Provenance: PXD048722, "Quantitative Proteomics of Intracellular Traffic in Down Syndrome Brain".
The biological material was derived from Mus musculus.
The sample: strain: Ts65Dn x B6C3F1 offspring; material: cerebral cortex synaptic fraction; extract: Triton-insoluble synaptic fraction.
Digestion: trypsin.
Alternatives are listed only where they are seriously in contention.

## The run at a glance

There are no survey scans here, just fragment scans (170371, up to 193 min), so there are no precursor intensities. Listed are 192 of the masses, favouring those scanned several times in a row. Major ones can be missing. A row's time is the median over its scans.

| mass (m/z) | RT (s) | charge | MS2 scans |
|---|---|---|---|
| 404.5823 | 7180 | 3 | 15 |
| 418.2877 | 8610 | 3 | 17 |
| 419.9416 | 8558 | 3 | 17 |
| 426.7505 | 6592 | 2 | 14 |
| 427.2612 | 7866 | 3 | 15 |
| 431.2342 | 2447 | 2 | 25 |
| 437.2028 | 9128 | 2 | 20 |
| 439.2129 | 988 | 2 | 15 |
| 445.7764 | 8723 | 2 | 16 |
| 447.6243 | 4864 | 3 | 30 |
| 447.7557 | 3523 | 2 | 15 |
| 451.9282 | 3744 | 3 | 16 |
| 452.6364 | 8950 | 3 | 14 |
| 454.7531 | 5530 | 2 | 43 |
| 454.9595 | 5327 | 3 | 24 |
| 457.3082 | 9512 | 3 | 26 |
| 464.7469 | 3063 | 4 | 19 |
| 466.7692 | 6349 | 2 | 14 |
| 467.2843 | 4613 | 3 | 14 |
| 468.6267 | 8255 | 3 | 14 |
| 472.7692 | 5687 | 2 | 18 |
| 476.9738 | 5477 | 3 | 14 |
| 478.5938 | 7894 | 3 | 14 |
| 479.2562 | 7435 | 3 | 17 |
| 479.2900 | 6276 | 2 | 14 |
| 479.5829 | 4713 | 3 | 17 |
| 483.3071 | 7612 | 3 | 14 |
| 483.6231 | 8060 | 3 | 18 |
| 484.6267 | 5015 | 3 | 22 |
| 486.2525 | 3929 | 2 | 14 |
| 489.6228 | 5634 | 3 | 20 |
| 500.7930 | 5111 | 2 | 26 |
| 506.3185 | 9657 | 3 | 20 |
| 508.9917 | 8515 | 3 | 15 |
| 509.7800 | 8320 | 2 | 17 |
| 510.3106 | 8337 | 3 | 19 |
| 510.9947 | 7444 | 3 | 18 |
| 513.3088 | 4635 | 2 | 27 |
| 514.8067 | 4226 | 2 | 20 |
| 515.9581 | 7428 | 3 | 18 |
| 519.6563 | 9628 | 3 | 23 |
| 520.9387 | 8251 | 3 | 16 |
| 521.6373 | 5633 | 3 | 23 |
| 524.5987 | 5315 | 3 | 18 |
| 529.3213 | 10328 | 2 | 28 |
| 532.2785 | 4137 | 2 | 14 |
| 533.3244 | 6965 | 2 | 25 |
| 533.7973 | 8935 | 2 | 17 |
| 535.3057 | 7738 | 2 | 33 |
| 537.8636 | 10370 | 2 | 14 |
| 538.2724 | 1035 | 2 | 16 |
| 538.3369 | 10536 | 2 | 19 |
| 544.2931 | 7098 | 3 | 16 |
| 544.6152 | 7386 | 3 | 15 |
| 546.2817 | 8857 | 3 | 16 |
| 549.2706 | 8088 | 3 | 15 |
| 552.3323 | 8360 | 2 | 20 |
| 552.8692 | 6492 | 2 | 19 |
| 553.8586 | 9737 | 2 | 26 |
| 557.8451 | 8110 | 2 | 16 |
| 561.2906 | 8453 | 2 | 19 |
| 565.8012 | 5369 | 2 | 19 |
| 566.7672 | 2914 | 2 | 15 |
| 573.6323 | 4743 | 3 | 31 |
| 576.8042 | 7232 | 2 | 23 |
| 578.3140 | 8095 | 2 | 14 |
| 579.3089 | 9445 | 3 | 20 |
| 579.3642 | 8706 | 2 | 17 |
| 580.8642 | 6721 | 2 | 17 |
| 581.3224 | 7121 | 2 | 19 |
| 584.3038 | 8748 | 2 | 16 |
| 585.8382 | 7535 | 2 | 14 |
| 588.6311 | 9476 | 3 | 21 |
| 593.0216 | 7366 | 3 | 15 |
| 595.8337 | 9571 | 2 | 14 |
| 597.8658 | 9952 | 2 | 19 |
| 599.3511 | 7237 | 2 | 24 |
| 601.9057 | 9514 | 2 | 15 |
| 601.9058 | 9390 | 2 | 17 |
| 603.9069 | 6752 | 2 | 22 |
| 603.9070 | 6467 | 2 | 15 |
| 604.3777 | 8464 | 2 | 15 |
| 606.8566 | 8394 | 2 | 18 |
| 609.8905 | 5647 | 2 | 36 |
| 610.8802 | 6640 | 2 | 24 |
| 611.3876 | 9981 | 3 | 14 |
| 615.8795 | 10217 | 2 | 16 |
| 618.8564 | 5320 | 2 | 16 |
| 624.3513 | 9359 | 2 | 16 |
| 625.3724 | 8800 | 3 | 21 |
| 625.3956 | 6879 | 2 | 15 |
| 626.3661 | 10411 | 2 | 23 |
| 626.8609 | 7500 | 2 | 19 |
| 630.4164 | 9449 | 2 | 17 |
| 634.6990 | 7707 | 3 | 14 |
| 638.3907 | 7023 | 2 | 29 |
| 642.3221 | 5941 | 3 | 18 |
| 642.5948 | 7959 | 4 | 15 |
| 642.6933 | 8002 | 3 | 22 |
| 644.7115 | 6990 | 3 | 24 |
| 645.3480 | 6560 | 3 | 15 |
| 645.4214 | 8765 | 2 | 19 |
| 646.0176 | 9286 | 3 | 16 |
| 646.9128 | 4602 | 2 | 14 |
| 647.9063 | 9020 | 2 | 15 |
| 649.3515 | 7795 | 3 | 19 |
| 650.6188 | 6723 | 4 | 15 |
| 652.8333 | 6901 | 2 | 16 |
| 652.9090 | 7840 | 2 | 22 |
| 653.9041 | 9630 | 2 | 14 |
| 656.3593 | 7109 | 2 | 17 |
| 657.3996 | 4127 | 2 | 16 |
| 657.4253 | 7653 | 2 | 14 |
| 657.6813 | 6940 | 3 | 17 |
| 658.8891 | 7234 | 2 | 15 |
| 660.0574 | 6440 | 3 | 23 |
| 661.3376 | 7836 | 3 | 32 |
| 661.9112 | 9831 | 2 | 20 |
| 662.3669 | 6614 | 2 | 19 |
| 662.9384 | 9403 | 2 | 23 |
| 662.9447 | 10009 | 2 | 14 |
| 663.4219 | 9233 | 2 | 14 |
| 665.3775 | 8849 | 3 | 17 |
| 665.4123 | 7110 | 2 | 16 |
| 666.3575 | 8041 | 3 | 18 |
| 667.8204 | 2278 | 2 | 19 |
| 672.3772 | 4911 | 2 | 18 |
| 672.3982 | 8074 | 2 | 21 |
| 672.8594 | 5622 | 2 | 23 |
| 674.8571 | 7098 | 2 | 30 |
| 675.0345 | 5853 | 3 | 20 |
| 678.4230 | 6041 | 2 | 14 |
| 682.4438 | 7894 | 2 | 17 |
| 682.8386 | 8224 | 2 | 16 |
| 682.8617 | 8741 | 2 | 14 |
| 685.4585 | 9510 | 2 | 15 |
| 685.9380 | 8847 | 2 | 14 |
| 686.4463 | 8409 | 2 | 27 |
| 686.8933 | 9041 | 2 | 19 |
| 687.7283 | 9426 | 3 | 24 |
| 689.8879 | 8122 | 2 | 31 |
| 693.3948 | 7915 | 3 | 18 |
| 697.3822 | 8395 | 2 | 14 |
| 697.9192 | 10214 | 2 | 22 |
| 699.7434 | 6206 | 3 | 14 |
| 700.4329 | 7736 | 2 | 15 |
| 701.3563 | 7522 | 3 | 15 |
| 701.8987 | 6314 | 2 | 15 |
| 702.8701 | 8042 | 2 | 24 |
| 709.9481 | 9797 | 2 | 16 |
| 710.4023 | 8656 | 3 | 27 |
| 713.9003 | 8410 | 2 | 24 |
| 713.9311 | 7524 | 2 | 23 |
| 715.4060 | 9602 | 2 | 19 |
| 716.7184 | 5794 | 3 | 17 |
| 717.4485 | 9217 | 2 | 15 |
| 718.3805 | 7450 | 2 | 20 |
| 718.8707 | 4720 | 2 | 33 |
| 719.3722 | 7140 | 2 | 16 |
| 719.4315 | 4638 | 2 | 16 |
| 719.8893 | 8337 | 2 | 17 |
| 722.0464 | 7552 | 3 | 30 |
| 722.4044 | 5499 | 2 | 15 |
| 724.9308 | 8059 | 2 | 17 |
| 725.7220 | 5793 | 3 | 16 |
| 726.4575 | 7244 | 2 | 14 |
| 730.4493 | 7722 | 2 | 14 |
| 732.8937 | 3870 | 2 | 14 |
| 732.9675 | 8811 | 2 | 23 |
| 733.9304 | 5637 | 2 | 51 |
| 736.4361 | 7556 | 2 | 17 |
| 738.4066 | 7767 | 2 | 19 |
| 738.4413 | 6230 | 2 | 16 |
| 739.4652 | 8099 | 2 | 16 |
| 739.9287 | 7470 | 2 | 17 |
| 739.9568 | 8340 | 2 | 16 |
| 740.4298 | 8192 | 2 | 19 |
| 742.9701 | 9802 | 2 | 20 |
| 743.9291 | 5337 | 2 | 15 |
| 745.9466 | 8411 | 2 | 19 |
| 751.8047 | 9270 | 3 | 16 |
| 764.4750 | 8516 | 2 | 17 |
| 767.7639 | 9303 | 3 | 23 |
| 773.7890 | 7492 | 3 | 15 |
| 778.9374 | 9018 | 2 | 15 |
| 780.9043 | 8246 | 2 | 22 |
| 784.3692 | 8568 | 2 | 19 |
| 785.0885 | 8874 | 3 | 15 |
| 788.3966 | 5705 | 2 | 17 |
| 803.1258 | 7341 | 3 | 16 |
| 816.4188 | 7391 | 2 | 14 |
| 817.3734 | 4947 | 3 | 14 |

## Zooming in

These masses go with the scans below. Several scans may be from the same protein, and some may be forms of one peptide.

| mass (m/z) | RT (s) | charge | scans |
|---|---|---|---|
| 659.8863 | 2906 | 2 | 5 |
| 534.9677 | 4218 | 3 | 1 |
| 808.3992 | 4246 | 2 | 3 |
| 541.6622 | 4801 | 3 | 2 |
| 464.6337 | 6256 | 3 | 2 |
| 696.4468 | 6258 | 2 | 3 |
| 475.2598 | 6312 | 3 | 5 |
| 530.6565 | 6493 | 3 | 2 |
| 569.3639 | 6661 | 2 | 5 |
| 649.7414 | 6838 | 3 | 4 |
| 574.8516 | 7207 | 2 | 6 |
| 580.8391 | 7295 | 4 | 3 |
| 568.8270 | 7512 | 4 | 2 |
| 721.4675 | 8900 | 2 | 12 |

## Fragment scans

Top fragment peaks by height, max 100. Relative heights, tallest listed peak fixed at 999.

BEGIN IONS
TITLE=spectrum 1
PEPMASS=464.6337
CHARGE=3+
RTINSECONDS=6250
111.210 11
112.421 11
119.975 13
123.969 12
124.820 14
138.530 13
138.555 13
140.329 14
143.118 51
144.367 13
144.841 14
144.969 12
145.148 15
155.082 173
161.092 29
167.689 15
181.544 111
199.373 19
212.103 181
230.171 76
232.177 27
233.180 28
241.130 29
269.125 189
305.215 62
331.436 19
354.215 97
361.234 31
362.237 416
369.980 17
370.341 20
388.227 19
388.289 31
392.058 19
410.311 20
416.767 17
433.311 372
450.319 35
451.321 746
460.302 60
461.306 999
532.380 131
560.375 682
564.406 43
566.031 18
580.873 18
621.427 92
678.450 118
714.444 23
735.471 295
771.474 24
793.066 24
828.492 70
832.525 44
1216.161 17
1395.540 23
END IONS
Likeliest peptide: (tmtpro)-GVVPGGGLK(tmtpro)
Match probability: 0.99
Source protein: Eukaryotic translation initiation factor 3 subunit J-A (Eif3j1, Q3UGC7) (or a close relative)
Fragment annotation: 461.306 -> b2 | 451.321 -> y1 | 560.375 -> b3 | 362.237 -> b1 | 433.311 -> a2 | 735.471 -> y5 | 269.125 -> internal PGGG | 212.103 -> internal PGG | 155.082 -> internal PG | 532.380 -> a3 | 678.450 -> y4 | 621.427 -> y3 | 828.492 -> b7 | 305.215 -> intact tag | 832.525 -> y6 | 564.406 -> y2 | 771.474 -> b6 | 714.444 -> b5 | 416.767 -> y6++

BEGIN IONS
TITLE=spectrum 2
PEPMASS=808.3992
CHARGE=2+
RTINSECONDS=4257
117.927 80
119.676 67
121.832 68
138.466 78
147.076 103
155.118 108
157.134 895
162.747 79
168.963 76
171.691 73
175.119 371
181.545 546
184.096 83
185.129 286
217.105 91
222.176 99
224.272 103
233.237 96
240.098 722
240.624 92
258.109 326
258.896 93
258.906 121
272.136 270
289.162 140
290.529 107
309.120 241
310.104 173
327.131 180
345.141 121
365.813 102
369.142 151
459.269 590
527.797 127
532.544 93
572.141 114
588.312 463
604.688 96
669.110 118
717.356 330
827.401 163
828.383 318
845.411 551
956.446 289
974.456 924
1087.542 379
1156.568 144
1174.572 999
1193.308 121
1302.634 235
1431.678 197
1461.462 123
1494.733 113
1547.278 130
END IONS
Likeliest peptide: not identified

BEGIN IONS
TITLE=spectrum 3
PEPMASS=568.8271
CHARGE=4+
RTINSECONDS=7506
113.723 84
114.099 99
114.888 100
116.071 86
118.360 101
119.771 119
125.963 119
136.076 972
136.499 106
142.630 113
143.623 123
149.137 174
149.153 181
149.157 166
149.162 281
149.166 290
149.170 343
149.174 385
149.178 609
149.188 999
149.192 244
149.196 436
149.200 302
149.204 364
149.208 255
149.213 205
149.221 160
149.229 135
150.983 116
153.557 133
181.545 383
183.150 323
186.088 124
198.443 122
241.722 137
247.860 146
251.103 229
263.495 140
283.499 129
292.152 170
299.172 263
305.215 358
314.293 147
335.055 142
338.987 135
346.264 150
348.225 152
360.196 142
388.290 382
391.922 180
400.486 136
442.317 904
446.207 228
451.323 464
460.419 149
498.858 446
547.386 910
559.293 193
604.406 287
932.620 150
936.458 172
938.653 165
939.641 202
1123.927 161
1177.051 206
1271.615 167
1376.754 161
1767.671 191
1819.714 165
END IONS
Likeliest peptide: LGQM(ox)IVDYENPLK(tmtpro)K(tmtpro)
Match probability: 0.99
Source protein: Nck-associated protein 1 (Nckap1, P28660)
Fragment annotation: 136.076 -> immonium Y | 547.386 -> y4++ | 442.317 -> y2++ | 451.323 -> y1 | 498.858 -> y3++ | 305.215 -> intact tag | 604.406 -> y5++ | 299.172 -> b3 | 446.207 -> b4 | 559.293 -> b5 | 936.458 -> b8 | 360.196 -> internal M(ox)IV

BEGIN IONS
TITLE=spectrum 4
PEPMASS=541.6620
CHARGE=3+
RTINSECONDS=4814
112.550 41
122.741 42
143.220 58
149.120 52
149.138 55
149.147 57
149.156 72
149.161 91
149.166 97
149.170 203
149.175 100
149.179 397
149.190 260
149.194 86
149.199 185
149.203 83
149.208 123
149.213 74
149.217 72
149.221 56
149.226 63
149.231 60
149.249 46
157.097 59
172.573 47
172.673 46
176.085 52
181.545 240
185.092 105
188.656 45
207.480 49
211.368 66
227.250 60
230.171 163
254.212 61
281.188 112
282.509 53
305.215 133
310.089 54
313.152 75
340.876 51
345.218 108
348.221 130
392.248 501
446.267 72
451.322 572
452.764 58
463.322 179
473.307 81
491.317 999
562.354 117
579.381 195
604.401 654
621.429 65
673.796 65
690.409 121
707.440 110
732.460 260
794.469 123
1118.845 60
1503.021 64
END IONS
Likeliest peptide: (tmtpro)-SVLQPSQQK(tmtpro)
Match probability: 0.99
Source protein: Nck-associated protein 1 (Nckap1, P28660)
Fragment annotation: 491.317 -> b2 | 604.401 -> b3 | 451.322 -> y1 | 392.248 -> b1 | 732.460 -> b4 | 579.381 -> y2 | 463.322 -> a2 | 305.215 -> intact tag | 794.469 -> y4 | 690.409 -> y3-NH3 | 562.354 -> y2-NH3 | 707.440 -> y3 | 185.092 -> internal PS | 473.307 -> b2-H2O | 313.152 -> internal QPS | 446.267 -> y5++ | 157.097 -> internal PS-CO

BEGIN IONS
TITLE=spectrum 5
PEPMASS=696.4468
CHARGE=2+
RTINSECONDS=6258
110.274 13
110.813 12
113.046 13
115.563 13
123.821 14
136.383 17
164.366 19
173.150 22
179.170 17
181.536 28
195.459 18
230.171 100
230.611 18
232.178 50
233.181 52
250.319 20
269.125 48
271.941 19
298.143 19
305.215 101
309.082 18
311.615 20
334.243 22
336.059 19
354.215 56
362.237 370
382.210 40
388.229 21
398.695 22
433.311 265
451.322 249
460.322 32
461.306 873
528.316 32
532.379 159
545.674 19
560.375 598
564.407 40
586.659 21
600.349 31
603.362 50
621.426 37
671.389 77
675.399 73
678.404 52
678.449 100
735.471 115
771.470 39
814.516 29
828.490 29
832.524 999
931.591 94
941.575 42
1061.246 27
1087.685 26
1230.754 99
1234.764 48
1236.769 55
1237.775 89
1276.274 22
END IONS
Same neutral mass as scan 1, in a different charge state and at about the same time. Shared peaks include scan 1's b6, b7, y1, y2, y3, y4, y5 and y6.
Likeliest peptide: (tmtpro)-GVVPGGGLK(tmtpro)
Match probability: 0.99
Source protein: Eukaryotic translation initiation factor 3 subunit J-A (Eif3j1, Q3UGC7) (or a close relative)
Fragment annotation: 832.524 -> y6 | 461.306 -> b2 | 560.375 -> b3 | 362.237 -> b1 | 433.311 -> a2 | 451.322 -> y1 | 532.379 -> a3 | 735.471 -> y5 | 305.215 -> intact tag | 678.449 -> y4 | 931.591 -> y7 | 269.125 -> internal PGGG | 941.575 -> b8 | 564.407 -> y2 | 382.210 -> internal PGGGL | 771.470 -> b6 | 621.426 -> y3 | 828.490 -> b7 | 334.243 -> a1

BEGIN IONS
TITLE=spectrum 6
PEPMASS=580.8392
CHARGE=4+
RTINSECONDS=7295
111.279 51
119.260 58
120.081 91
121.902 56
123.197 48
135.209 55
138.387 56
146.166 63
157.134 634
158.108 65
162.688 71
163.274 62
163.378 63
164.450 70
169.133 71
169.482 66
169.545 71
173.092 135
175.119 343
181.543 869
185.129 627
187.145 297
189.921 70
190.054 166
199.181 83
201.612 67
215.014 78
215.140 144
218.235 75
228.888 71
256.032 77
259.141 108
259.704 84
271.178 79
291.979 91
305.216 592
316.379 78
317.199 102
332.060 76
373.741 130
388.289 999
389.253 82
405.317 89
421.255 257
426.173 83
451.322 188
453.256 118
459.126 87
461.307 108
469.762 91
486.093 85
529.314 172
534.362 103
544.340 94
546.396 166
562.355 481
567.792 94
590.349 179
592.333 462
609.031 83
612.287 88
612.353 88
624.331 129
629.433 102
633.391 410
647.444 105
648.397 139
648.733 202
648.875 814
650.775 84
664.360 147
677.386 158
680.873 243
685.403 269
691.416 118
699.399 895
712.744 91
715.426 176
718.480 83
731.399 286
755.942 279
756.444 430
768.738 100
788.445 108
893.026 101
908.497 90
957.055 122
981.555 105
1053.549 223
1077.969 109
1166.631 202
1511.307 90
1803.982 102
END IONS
Likeliest peptide: LAEK(tmtpro)LTILNDRGVGM(ox)LTR
Match probability: 0.99
Source protein: Nck-associated protein 1 (Nckap1, P28660)
Fragment annotation: 699.399 -> y13-CH4SO++ | 648.875 -> y12-CH4SO++ | 157.134 -> a2 | 185.129 -> b2 | 305.216 -> intact tag | 592.333 -> y11-CH4SO++ | 175.119 -> y1 | 731.399 -> y13++ | 685.403 -> y7-CH4SO | 421.255 -> y8-CH4SO++ | 680.873 -> y12++ | 529.314 -> y5-CH4SO | 373.741 -> b4++ | 624.331 -> y11++ | 453.256 -> y8++ | 259.141 -> y2-NH3 | 893.026 -> b14++ | 567.792 -> y10++ | 712.744 -> y16+++ | 389.253 -> y3

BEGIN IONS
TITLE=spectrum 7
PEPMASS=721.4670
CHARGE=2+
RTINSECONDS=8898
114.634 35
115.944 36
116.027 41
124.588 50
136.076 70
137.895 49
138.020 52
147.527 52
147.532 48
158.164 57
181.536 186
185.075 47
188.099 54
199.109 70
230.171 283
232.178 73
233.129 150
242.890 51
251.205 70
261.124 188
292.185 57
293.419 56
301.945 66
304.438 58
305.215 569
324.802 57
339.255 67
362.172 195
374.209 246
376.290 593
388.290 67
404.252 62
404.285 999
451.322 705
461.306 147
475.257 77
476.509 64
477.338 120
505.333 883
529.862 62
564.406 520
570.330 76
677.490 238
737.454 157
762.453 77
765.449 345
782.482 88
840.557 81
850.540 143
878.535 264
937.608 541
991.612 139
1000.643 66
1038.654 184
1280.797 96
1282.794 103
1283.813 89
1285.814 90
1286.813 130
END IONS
Likeliest peptide: (tmtpro)-VTPYILK(tmtpro)
Match probability: 0.99
Source protein: Mitochondrial import receptor subunit TOM5 homolog (Tomm5, B1AXP6)
Fragment annotation: 404.285 -> b1 | 505.333 -> b2 | 451.322 -> y1 | 376.290 -> a1 | 305.215 -> intact tag | 937.608 -> y5 | 564.406 -> y2 | 765.449 -> b4 | 878.535 -> b5 | 374.209 -> internal PYI | 677.490 -> y3 | 362.172 -> internal TPY | 261.124 -> internal PY | 1038.654 -> y6 | 737.454 -> a4 | 233.129 -> internal PY-CO | 850.540 -> a5 | 991.612 -> b6 | 477.338 -> a2 | 840.557 -> y4 | 475.257 -> internal TPYI | 136.076 -> immonium Y | 199.109 -> internal TP

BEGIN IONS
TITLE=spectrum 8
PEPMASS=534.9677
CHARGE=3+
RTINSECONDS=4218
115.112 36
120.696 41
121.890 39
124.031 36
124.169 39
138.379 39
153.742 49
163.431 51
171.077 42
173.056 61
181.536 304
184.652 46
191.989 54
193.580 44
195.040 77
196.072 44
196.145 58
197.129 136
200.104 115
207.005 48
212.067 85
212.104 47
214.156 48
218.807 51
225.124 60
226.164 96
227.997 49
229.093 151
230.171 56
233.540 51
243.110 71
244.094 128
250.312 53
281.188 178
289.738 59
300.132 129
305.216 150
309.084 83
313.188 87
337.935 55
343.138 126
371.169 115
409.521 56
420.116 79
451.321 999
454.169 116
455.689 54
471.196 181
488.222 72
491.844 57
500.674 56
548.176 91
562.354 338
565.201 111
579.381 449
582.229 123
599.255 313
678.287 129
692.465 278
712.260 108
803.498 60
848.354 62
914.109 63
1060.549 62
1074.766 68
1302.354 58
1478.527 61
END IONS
Likeliest peptide: NNNQQLAQLQK(tmtpro)
Match probability: 0.99
Source protein: Nck-associated protein 1 (Nckap1, P28660)
Fragment annotation: 451.321 -> y1 | 579.381 -> y2 | 562.354 -> y2-NH3 | 599.255 -> b5 | 692.465 -> y3 | 471.196 -> b4 | 229.093 -> b2 | 305.216 -> intact tag | 343.138 -> b3 | 582.229 -> b5-NH3 | 454.169 -> b4-NH3 | 200.104 -> internal AQ | 371.169 -> internal NQQ | 226.164 -> y1++ | 313.188 -> internal QLA | 212.067 -> b2-NH3 | 243.110 -> internal NQ | 803.498 -> y4-NH3

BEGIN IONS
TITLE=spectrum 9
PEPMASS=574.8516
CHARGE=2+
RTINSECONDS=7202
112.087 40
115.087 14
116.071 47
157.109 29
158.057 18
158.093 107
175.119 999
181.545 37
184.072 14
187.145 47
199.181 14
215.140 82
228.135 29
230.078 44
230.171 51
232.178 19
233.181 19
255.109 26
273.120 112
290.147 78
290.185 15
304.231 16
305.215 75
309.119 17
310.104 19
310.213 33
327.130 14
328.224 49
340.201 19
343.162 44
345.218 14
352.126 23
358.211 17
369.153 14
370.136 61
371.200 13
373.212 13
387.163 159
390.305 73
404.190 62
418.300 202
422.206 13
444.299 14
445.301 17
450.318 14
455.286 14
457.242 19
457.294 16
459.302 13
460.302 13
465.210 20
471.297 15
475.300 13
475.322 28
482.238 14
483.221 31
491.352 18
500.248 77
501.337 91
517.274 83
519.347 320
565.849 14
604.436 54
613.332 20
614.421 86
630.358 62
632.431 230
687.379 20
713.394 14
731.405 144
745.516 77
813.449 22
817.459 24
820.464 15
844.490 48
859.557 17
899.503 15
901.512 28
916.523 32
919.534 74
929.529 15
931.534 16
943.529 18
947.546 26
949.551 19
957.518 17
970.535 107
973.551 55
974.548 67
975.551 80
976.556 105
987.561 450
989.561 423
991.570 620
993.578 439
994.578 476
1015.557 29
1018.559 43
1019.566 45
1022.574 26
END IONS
Likeliest peptide: (tmtpro)-LTILNDR
Match probability: 0.99
Source protein: Nck-associated protein 1 (Nckap1, P28660) (or a close relative)
Fragment annotation: 175.119 -> y1 | 519.347 -> b2 | 632.431 -> b3 | 418.300 -> b1 | 387.163 -> y3-NH3 | 731.405 -> y6 | 273.120 -> y2-NH3 | 158.093 -> y1-NH3 | 501.337 -> b2-H2O | 614.421 -> b3-H2O | 517.274 -> y4 | 215.140 -> internal TI | 290.147 -> y2 | 745.516 -> b4 | 500.248 -> y4-NH3 | 305.215 -> intact tag | 390.305 -> a1 | 404.190 -> y3 | 630.358 -> y5 | 604.436 -> a3 | 328.224 -> internal TIL | 187.145 -> internal TI-CO | 343.162 -> internal LND | 230.078 -> internal ND | 112.087 -> immonium R-NH3 | 310.213 -> internal TIL-H2O | 157.109 -> y1-H2O | 228.135 -> internal LN | 613.332 -> y5-NH3 | 491.352 -> a2 | 859.557 -> b5 | 565.849 -> precursor-H2O++ | 713.394 -> y6-H2O

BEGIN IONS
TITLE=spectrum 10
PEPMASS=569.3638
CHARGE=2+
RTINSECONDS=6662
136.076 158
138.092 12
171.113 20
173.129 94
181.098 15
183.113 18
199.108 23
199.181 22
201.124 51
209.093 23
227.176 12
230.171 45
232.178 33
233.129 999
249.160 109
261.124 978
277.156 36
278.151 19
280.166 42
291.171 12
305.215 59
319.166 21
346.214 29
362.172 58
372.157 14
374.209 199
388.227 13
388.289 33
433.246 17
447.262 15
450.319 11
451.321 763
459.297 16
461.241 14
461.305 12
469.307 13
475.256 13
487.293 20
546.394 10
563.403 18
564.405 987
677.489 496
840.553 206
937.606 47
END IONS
Against scan 7, the neutral mass is about 304.21 Da lighter. Recurring here: that scan's y1, y2, y3, y4 and y5. Moved by the same mass: scan 7's b2 to 201.124, b4 to 461.241.
Likeliest peptide: VTPYILK(tmtpro)
Match probability: 0.99
Source protein: Mitochondrial import receptor subunit TOM5 homolog (Tomm5, B1AXP6)
Fragment annotation: 233.129 -> internal PY-CO | 564.405 -> y2 | 261.124 -> internal PY | 451.321 -> y1 | 677.489 -> y3 | 840.553 -> y4 | 374.209 -> internal PYI | 136.076 -> immonium Y | 249.160 -> internal YI-CO | 173.129 -> a2 | 305.215 -> intact tag | 362.172 -> internal TPY | 201.124 -> b2 | 937.606 -> y5 | 280.166 -> b3-H2O | 277.156 -> internal YI | 199.108 -> internal TP | 199.181 -> internal IL-CO | 171.113 -> internal TP-CO | 487.293 -> internal PYIL | 183.113 -> b2-H2O | 433.246 -> a4 | 181.098 -> internal TP-H2O | 461.241 -> b4 | 475.256 -> internal TPYI | 469.307 -> y5++ | 227.176 -> internal IL | 546.394 -> y2-H2O

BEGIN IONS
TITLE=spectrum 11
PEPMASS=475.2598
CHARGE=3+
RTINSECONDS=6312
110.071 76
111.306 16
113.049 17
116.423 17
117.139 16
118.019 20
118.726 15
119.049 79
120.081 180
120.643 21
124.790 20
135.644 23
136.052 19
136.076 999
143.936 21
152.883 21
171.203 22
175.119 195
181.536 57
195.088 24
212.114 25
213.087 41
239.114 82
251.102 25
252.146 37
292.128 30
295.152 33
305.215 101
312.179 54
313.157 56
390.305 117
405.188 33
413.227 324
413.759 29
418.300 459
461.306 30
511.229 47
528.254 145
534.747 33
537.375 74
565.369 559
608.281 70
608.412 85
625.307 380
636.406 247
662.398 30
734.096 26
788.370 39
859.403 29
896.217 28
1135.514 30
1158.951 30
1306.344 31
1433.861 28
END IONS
Likeliest peptide: (tmtpro)-LFAYPDTHR
Match probability: 0.99
Source protein: Catalase (Cat, P24270)
Fragment annotation: 136.076 -> immonium Y | 565.369 -> b2 | 418.300 -> b1 | 625.307 -> y5 | 413.227 -> y3 | 636.406 -> b3 | 175.119 -> y1 | 120.081 -> immonium F | 528.254 -> y4 | 390.305 -> a1 | 305.215 -> intact tag | 608.412 -> a3 | 239.114 -> internal TH | 110.071 -> immonium H | 537.375 -> a2 | 608.281 -> y5-NH3 | 313.157 -> y5++ | 312.179 -> y2 | 511.229 -> y4-NH3 | 213.087 -> internal PD | 788.370 -> y6 | 295.152 -> y2-NH3 | 859.403 -> y7

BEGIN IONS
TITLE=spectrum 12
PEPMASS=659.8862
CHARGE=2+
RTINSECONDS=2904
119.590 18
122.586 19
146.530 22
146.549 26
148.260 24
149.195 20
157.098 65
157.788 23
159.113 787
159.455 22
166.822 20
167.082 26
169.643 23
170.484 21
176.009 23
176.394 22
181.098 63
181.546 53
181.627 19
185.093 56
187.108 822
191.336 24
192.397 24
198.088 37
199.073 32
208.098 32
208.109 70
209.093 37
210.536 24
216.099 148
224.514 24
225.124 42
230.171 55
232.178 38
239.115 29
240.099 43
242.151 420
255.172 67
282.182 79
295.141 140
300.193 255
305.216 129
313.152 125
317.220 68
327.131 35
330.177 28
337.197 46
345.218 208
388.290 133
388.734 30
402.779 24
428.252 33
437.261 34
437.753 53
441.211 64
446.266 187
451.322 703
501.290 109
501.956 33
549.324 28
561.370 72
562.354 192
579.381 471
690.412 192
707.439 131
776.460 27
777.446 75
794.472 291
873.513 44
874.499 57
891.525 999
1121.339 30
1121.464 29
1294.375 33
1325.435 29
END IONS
Relative to scan 4, the neutral mass is about 304.21 Da lighter. The peaks in common include scan 4's y1, y2, y3, y4 and y5++. Shifted by that mass: scan 4's b2 to 187.108, b3 to 300.193, b4 to 428.252.
Likeliest peptide: SVLQPSQQK(tmtpro)
Match probability: 0.99
Source protein: Nck-associated protein 1 (Nckap1, P28660)
Fragment annotation: 891.525 -> y5 | 187.108 -> b2 | 159.113 -> a2 | 451.322 -> y1 | 579.381 -> y2 | 242.151 -> internal LQ | 794.472 -> y4 | 300.193 -> b3 | 562.354 -> y2-NH3 | 690.412 -> y3-NH3 | 446.266 -> y5++ | 216.099 -> internal SQ | 295.141 -> internal QPS-H2O | 707.439 -> y3 | 305.216 -> intact tag | 313.152 -> internal QPS | 501.290 -> y6-H2O++ | 282.182 -> b3-H2O | 777.446 -> y4-NH3 | 561.370 -> y2-H2O | 157.098 -> internal PS-CO | 441.211 -> internal QPSQ | 874.499 -> y5-NH3 | 185.093 -> internal PS | 437.753 -> y5-NH3++ | 873.513 -> y5-H2O | 198.088 -> internal SQ-H2O | 437.261 -> y5-H2O++ | 428.252 -> b4 | 388.734 -> y4-H2O++ | 776.460 -> y4-H2O | 167.082 -> internal PS-H2O

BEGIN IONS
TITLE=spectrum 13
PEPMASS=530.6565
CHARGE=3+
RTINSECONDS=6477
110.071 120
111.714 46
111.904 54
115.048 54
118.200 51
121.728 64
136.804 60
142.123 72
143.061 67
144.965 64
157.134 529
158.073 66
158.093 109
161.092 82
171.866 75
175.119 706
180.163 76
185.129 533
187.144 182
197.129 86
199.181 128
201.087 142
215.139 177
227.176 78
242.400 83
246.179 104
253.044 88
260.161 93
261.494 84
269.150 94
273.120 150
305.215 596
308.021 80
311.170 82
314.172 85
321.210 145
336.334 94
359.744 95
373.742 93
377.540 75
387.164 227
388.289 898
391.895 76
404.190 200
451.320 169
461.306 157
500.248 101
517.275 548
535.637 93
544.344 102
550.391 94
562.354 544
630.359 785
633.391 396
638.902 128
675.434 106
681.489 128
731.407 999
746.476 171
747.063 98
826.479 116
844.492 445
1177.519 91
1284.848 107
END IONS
Relative to scan 9, this peptide measures about 441.26 Da heavier. Recurring here: scan 9's y1, y3, y4, y5 and y6.
Likeliest peptide: LAEK(tmtpro)LTILNDR
Match probability: 0.99
Source protein: Nck-associated protein 1 (Nckap1, P28660) (or a close relative)
Fragment annotation: 731.407 -> y6 | 630.359 -> y5 | 175.119 -> y1 | 305.215 -> intact tag | 517.275 -> y4 | 562.354 -> internal EK(tmtpro) | 185.129 -> b2 | 157.134 -> a2 | 844.492 -> y7 | 633.391 -> internal AEK(tmtpro) | 387.164 -> y3-NH3 | 404.190 -> y3 | 187.144 -> internal LT-CO | 215.139 -> internal LT | 746.476 -> b4 | 273.120 -> y2-NH3 | 201.087 -> internal AE | 638.902 -> y8++ | 199.181 -> internal IL-CO | 826.479 -> y7-H2O | 158.093 -> y1-NH3 | 675.434 -> internal EK(tmtpro)L | 544.344 -> internal EK(tmtpro)-H2O | 500.248 -> y4-NH3 | 373.742 -> b4++ | 197.129 -> internal LT-H2O | 314.172 -> b3 | 227.176 -> internal IL

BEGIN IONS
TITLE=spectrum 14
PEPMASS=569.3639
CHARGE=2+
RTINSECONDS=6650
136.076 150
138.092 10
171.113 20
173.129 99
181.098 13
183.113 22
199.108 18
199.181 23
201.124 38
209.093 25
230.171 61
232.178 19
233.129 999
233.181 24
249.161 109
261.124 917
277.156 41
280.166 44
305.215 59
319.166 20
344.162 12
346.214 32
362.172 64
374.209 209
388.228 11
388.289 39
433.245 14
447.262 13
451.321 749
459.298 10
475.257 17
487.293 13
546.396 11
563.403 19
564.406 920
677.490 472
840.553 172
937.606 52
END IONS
The same precursor as scan 10 and at about the same time. Shared peaks include that scan's b2, y1, y2, y3, y4 and y5.
Likeliest peptide: VTPYILK(tmtpro)
Match probability: 0.99
Source protein: Mitochondrial import receptor subunit TOM5 homolog (Tomm5, B1AXP6)
Fragment annotation: 233.129 -> internal PY-CO | 564.406 -> y2 | 261.124 -> internal PY | 451.321 -> y1 | 677.490 -> y3 | 374.209 -> internal PYI | 840.553 -> y4 | 136.076 -> immonium Y | 249.161 -> internal YI-CO | 173.129 -> a2 | 362.172 -> internal TPY | 305.215 -> intact tag | 937.606 -> y5 | 280.166 -> b3-H2O | 277.156 -> internal YI | 201.124 -> b2 | 183.113 -> b2-H2O | 171.113 -> internal TP-CO | 199.108 -> internal TP | 475.257 -> internal TPYI | 487.293 -> internal PYIL | 181.098 -> internal TP-H2O | 344.162 -> internal TPY-H2O | 546.396 -> y2-H2O

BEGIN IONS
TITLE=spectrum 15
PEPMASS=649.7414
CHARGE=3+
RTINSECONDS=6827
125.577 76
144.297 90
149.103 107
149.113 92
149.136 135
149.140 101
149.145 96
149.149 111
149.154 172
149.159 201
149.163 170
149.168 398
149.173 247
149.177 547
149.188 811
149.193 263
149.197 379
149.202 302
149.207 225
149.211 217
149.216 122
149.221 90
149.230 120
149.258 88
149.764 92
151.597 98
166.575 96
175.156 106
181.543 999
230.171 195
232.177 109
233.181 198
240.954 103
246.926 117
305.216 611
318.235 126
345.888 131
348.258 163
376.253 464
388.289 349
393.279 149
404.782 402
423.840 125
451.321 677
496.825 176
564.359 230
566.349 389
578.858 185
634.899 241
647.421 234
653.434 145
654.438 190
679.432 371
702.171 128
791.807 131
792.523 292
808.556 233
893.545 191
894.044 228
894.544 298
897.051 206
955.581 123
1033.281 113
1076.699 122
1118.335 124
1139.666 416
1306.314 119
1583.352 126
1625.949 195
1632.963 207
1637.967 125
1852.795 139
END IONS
Likeliest peptide: (tmtpro)-AK(tmtpro)PSYLIDK(tmtpro)
Match probability: 0.99
Source protein: Nck-associated protein 1 (Nckap1, P28660)
Fragment annotation: 451.321 -> y1 | 305.216 -> intact tag | 376.253 -> b1 | 1139.666 -> y7 | 404.782 -> b2++ | 566.349 -> y2 | 679.432 -> y3 | 792.523 -> y4 | 634.899 -> b6++ | 808.556 -> b2 | 496.825 -> b4++ | 348.258 -> a1 | 955.581 -> y5

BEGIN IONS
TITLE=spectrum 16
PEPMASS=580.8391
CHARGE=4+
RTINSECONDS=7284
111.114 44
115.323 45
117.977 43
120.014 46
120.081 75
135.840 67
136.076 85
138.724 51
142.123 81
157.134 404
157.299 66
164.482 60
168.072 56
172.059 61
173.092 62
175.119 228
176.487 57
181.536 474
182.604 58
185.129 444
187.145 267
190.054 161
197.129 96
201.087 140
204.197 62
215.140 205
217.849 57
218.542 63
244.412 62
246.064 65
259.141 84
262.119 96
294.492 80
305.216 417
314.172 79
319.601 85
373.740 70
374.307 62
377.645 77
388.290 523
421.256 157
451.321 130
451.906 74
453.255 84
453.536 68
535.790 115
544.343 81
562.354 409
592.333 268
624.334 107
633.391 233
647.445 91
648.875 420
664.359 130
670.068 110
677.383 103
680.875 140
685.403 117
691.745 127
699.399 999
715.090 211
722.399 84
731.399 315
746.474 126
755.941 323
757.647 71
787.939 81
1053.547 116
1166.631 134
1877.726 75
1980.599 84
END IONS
Same precursor as scan 6 and at about the same time. Shared peaks include scan 6's b2, b4++, y1, y8++, y11++, y12++ and y13++.
Likeliest peptide: LAEK(tmtpro)LTILNDRGVGM(ox)LTR
Match probability: 0.90
Source protein: Nck-associated protein 1 (Nckap1, P28660)
Fragment annotation: 699.399 -> y13-CH4SO++ | 185.129 -> b2 | 648.875 -> y12-CH4SO++ | 305.216 -> intact tag | 157.134 -> a2 | 755.941 -> y14-CH4SO++ | 731.399 -> y13++ | 592.333 -> y11-CH4SO++ | 633.391 -> internal AEK(tmtpro) | 175.119 -> y1 | 421.256 -> y8-CH4SO++ | 680.875 -> y12++ | 746.474 -> b4 | 685.403 -> y7-CH4SO | 624.334 -> y11++ | 647.445 -> internal K(tmtpro)LT | 259.141 -> y2-NH3 | 722.399 -> y13-H2O++ | 453.255 -> y8++ | 787.939 -> y14++ | 314.172 -> b3 | 373.740 -> b4++

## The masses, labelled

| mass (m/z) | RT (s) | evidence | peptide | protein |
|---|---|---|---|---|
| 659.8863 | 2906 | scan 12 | SVLQPSQQK(tmtpro) | Nckap1 |
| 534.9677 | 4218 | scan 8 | NNNQQLAQLQK(tmtpro) | Nckap1 |
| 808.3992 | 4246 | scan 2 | unknown | - |
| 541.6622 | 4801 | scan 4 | (tmtpro)-SVLQPSQQK(tmtpro) | Nckap1 |
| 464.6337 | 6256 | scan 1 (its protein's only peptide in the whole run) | (tmtpro)-GVVPGGGLK(tmtpro) | Eif3j1 (or a close relative) (rests on one peptide) |
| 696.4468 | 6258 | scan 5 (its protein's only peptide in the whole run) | (tmtpro)-GVVPGGGLK(tmtpro) | Eif3j1 (or a close relative) (rests on one peptide) |
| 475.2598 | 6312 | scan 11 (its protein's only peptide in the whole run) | (tmtpro)-LFAYPDTHR | Cat (rests on one peptide) |
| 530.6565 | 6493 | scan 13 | LAEK(tmtpro)LTILNDR | Nckap1 (or a close relative) |
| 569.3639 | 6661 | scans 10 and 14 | VTPYILK(tmtpro) | Tomm5 |
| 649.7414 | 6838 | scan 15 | (tmtpro)-AK(tmtpro)PSYLIDK(tmtpro) | Nckap1 |
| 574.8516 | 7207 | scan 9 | (tmtpro)-LTILNDR | Nckap1 (or a close relative) |
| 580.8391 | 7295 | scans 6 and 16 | LAEK(tmtpro)LTILNDRGVGM(ox)LTR | Nckap1 |
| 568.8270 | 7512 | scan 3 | LGQM(ox)IVDYENPLK(tmtpro)K(tmtpro) | Nckap1 |
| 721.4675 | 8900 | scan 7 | (tmtpro)-VTPYILK(tmtpro) | Tomm5 |

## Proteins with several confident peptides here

- Scans 3, 4, 6, 8, 9, 12, 13, 15 and 16: 7 peptides of Nck-associated protein 1 (Nckap1, P28660). These scans cover residues 4-30, 43-51, 71-81 and 178-191 of its 1128 residues. 2 of the peptides could also come from a close relative.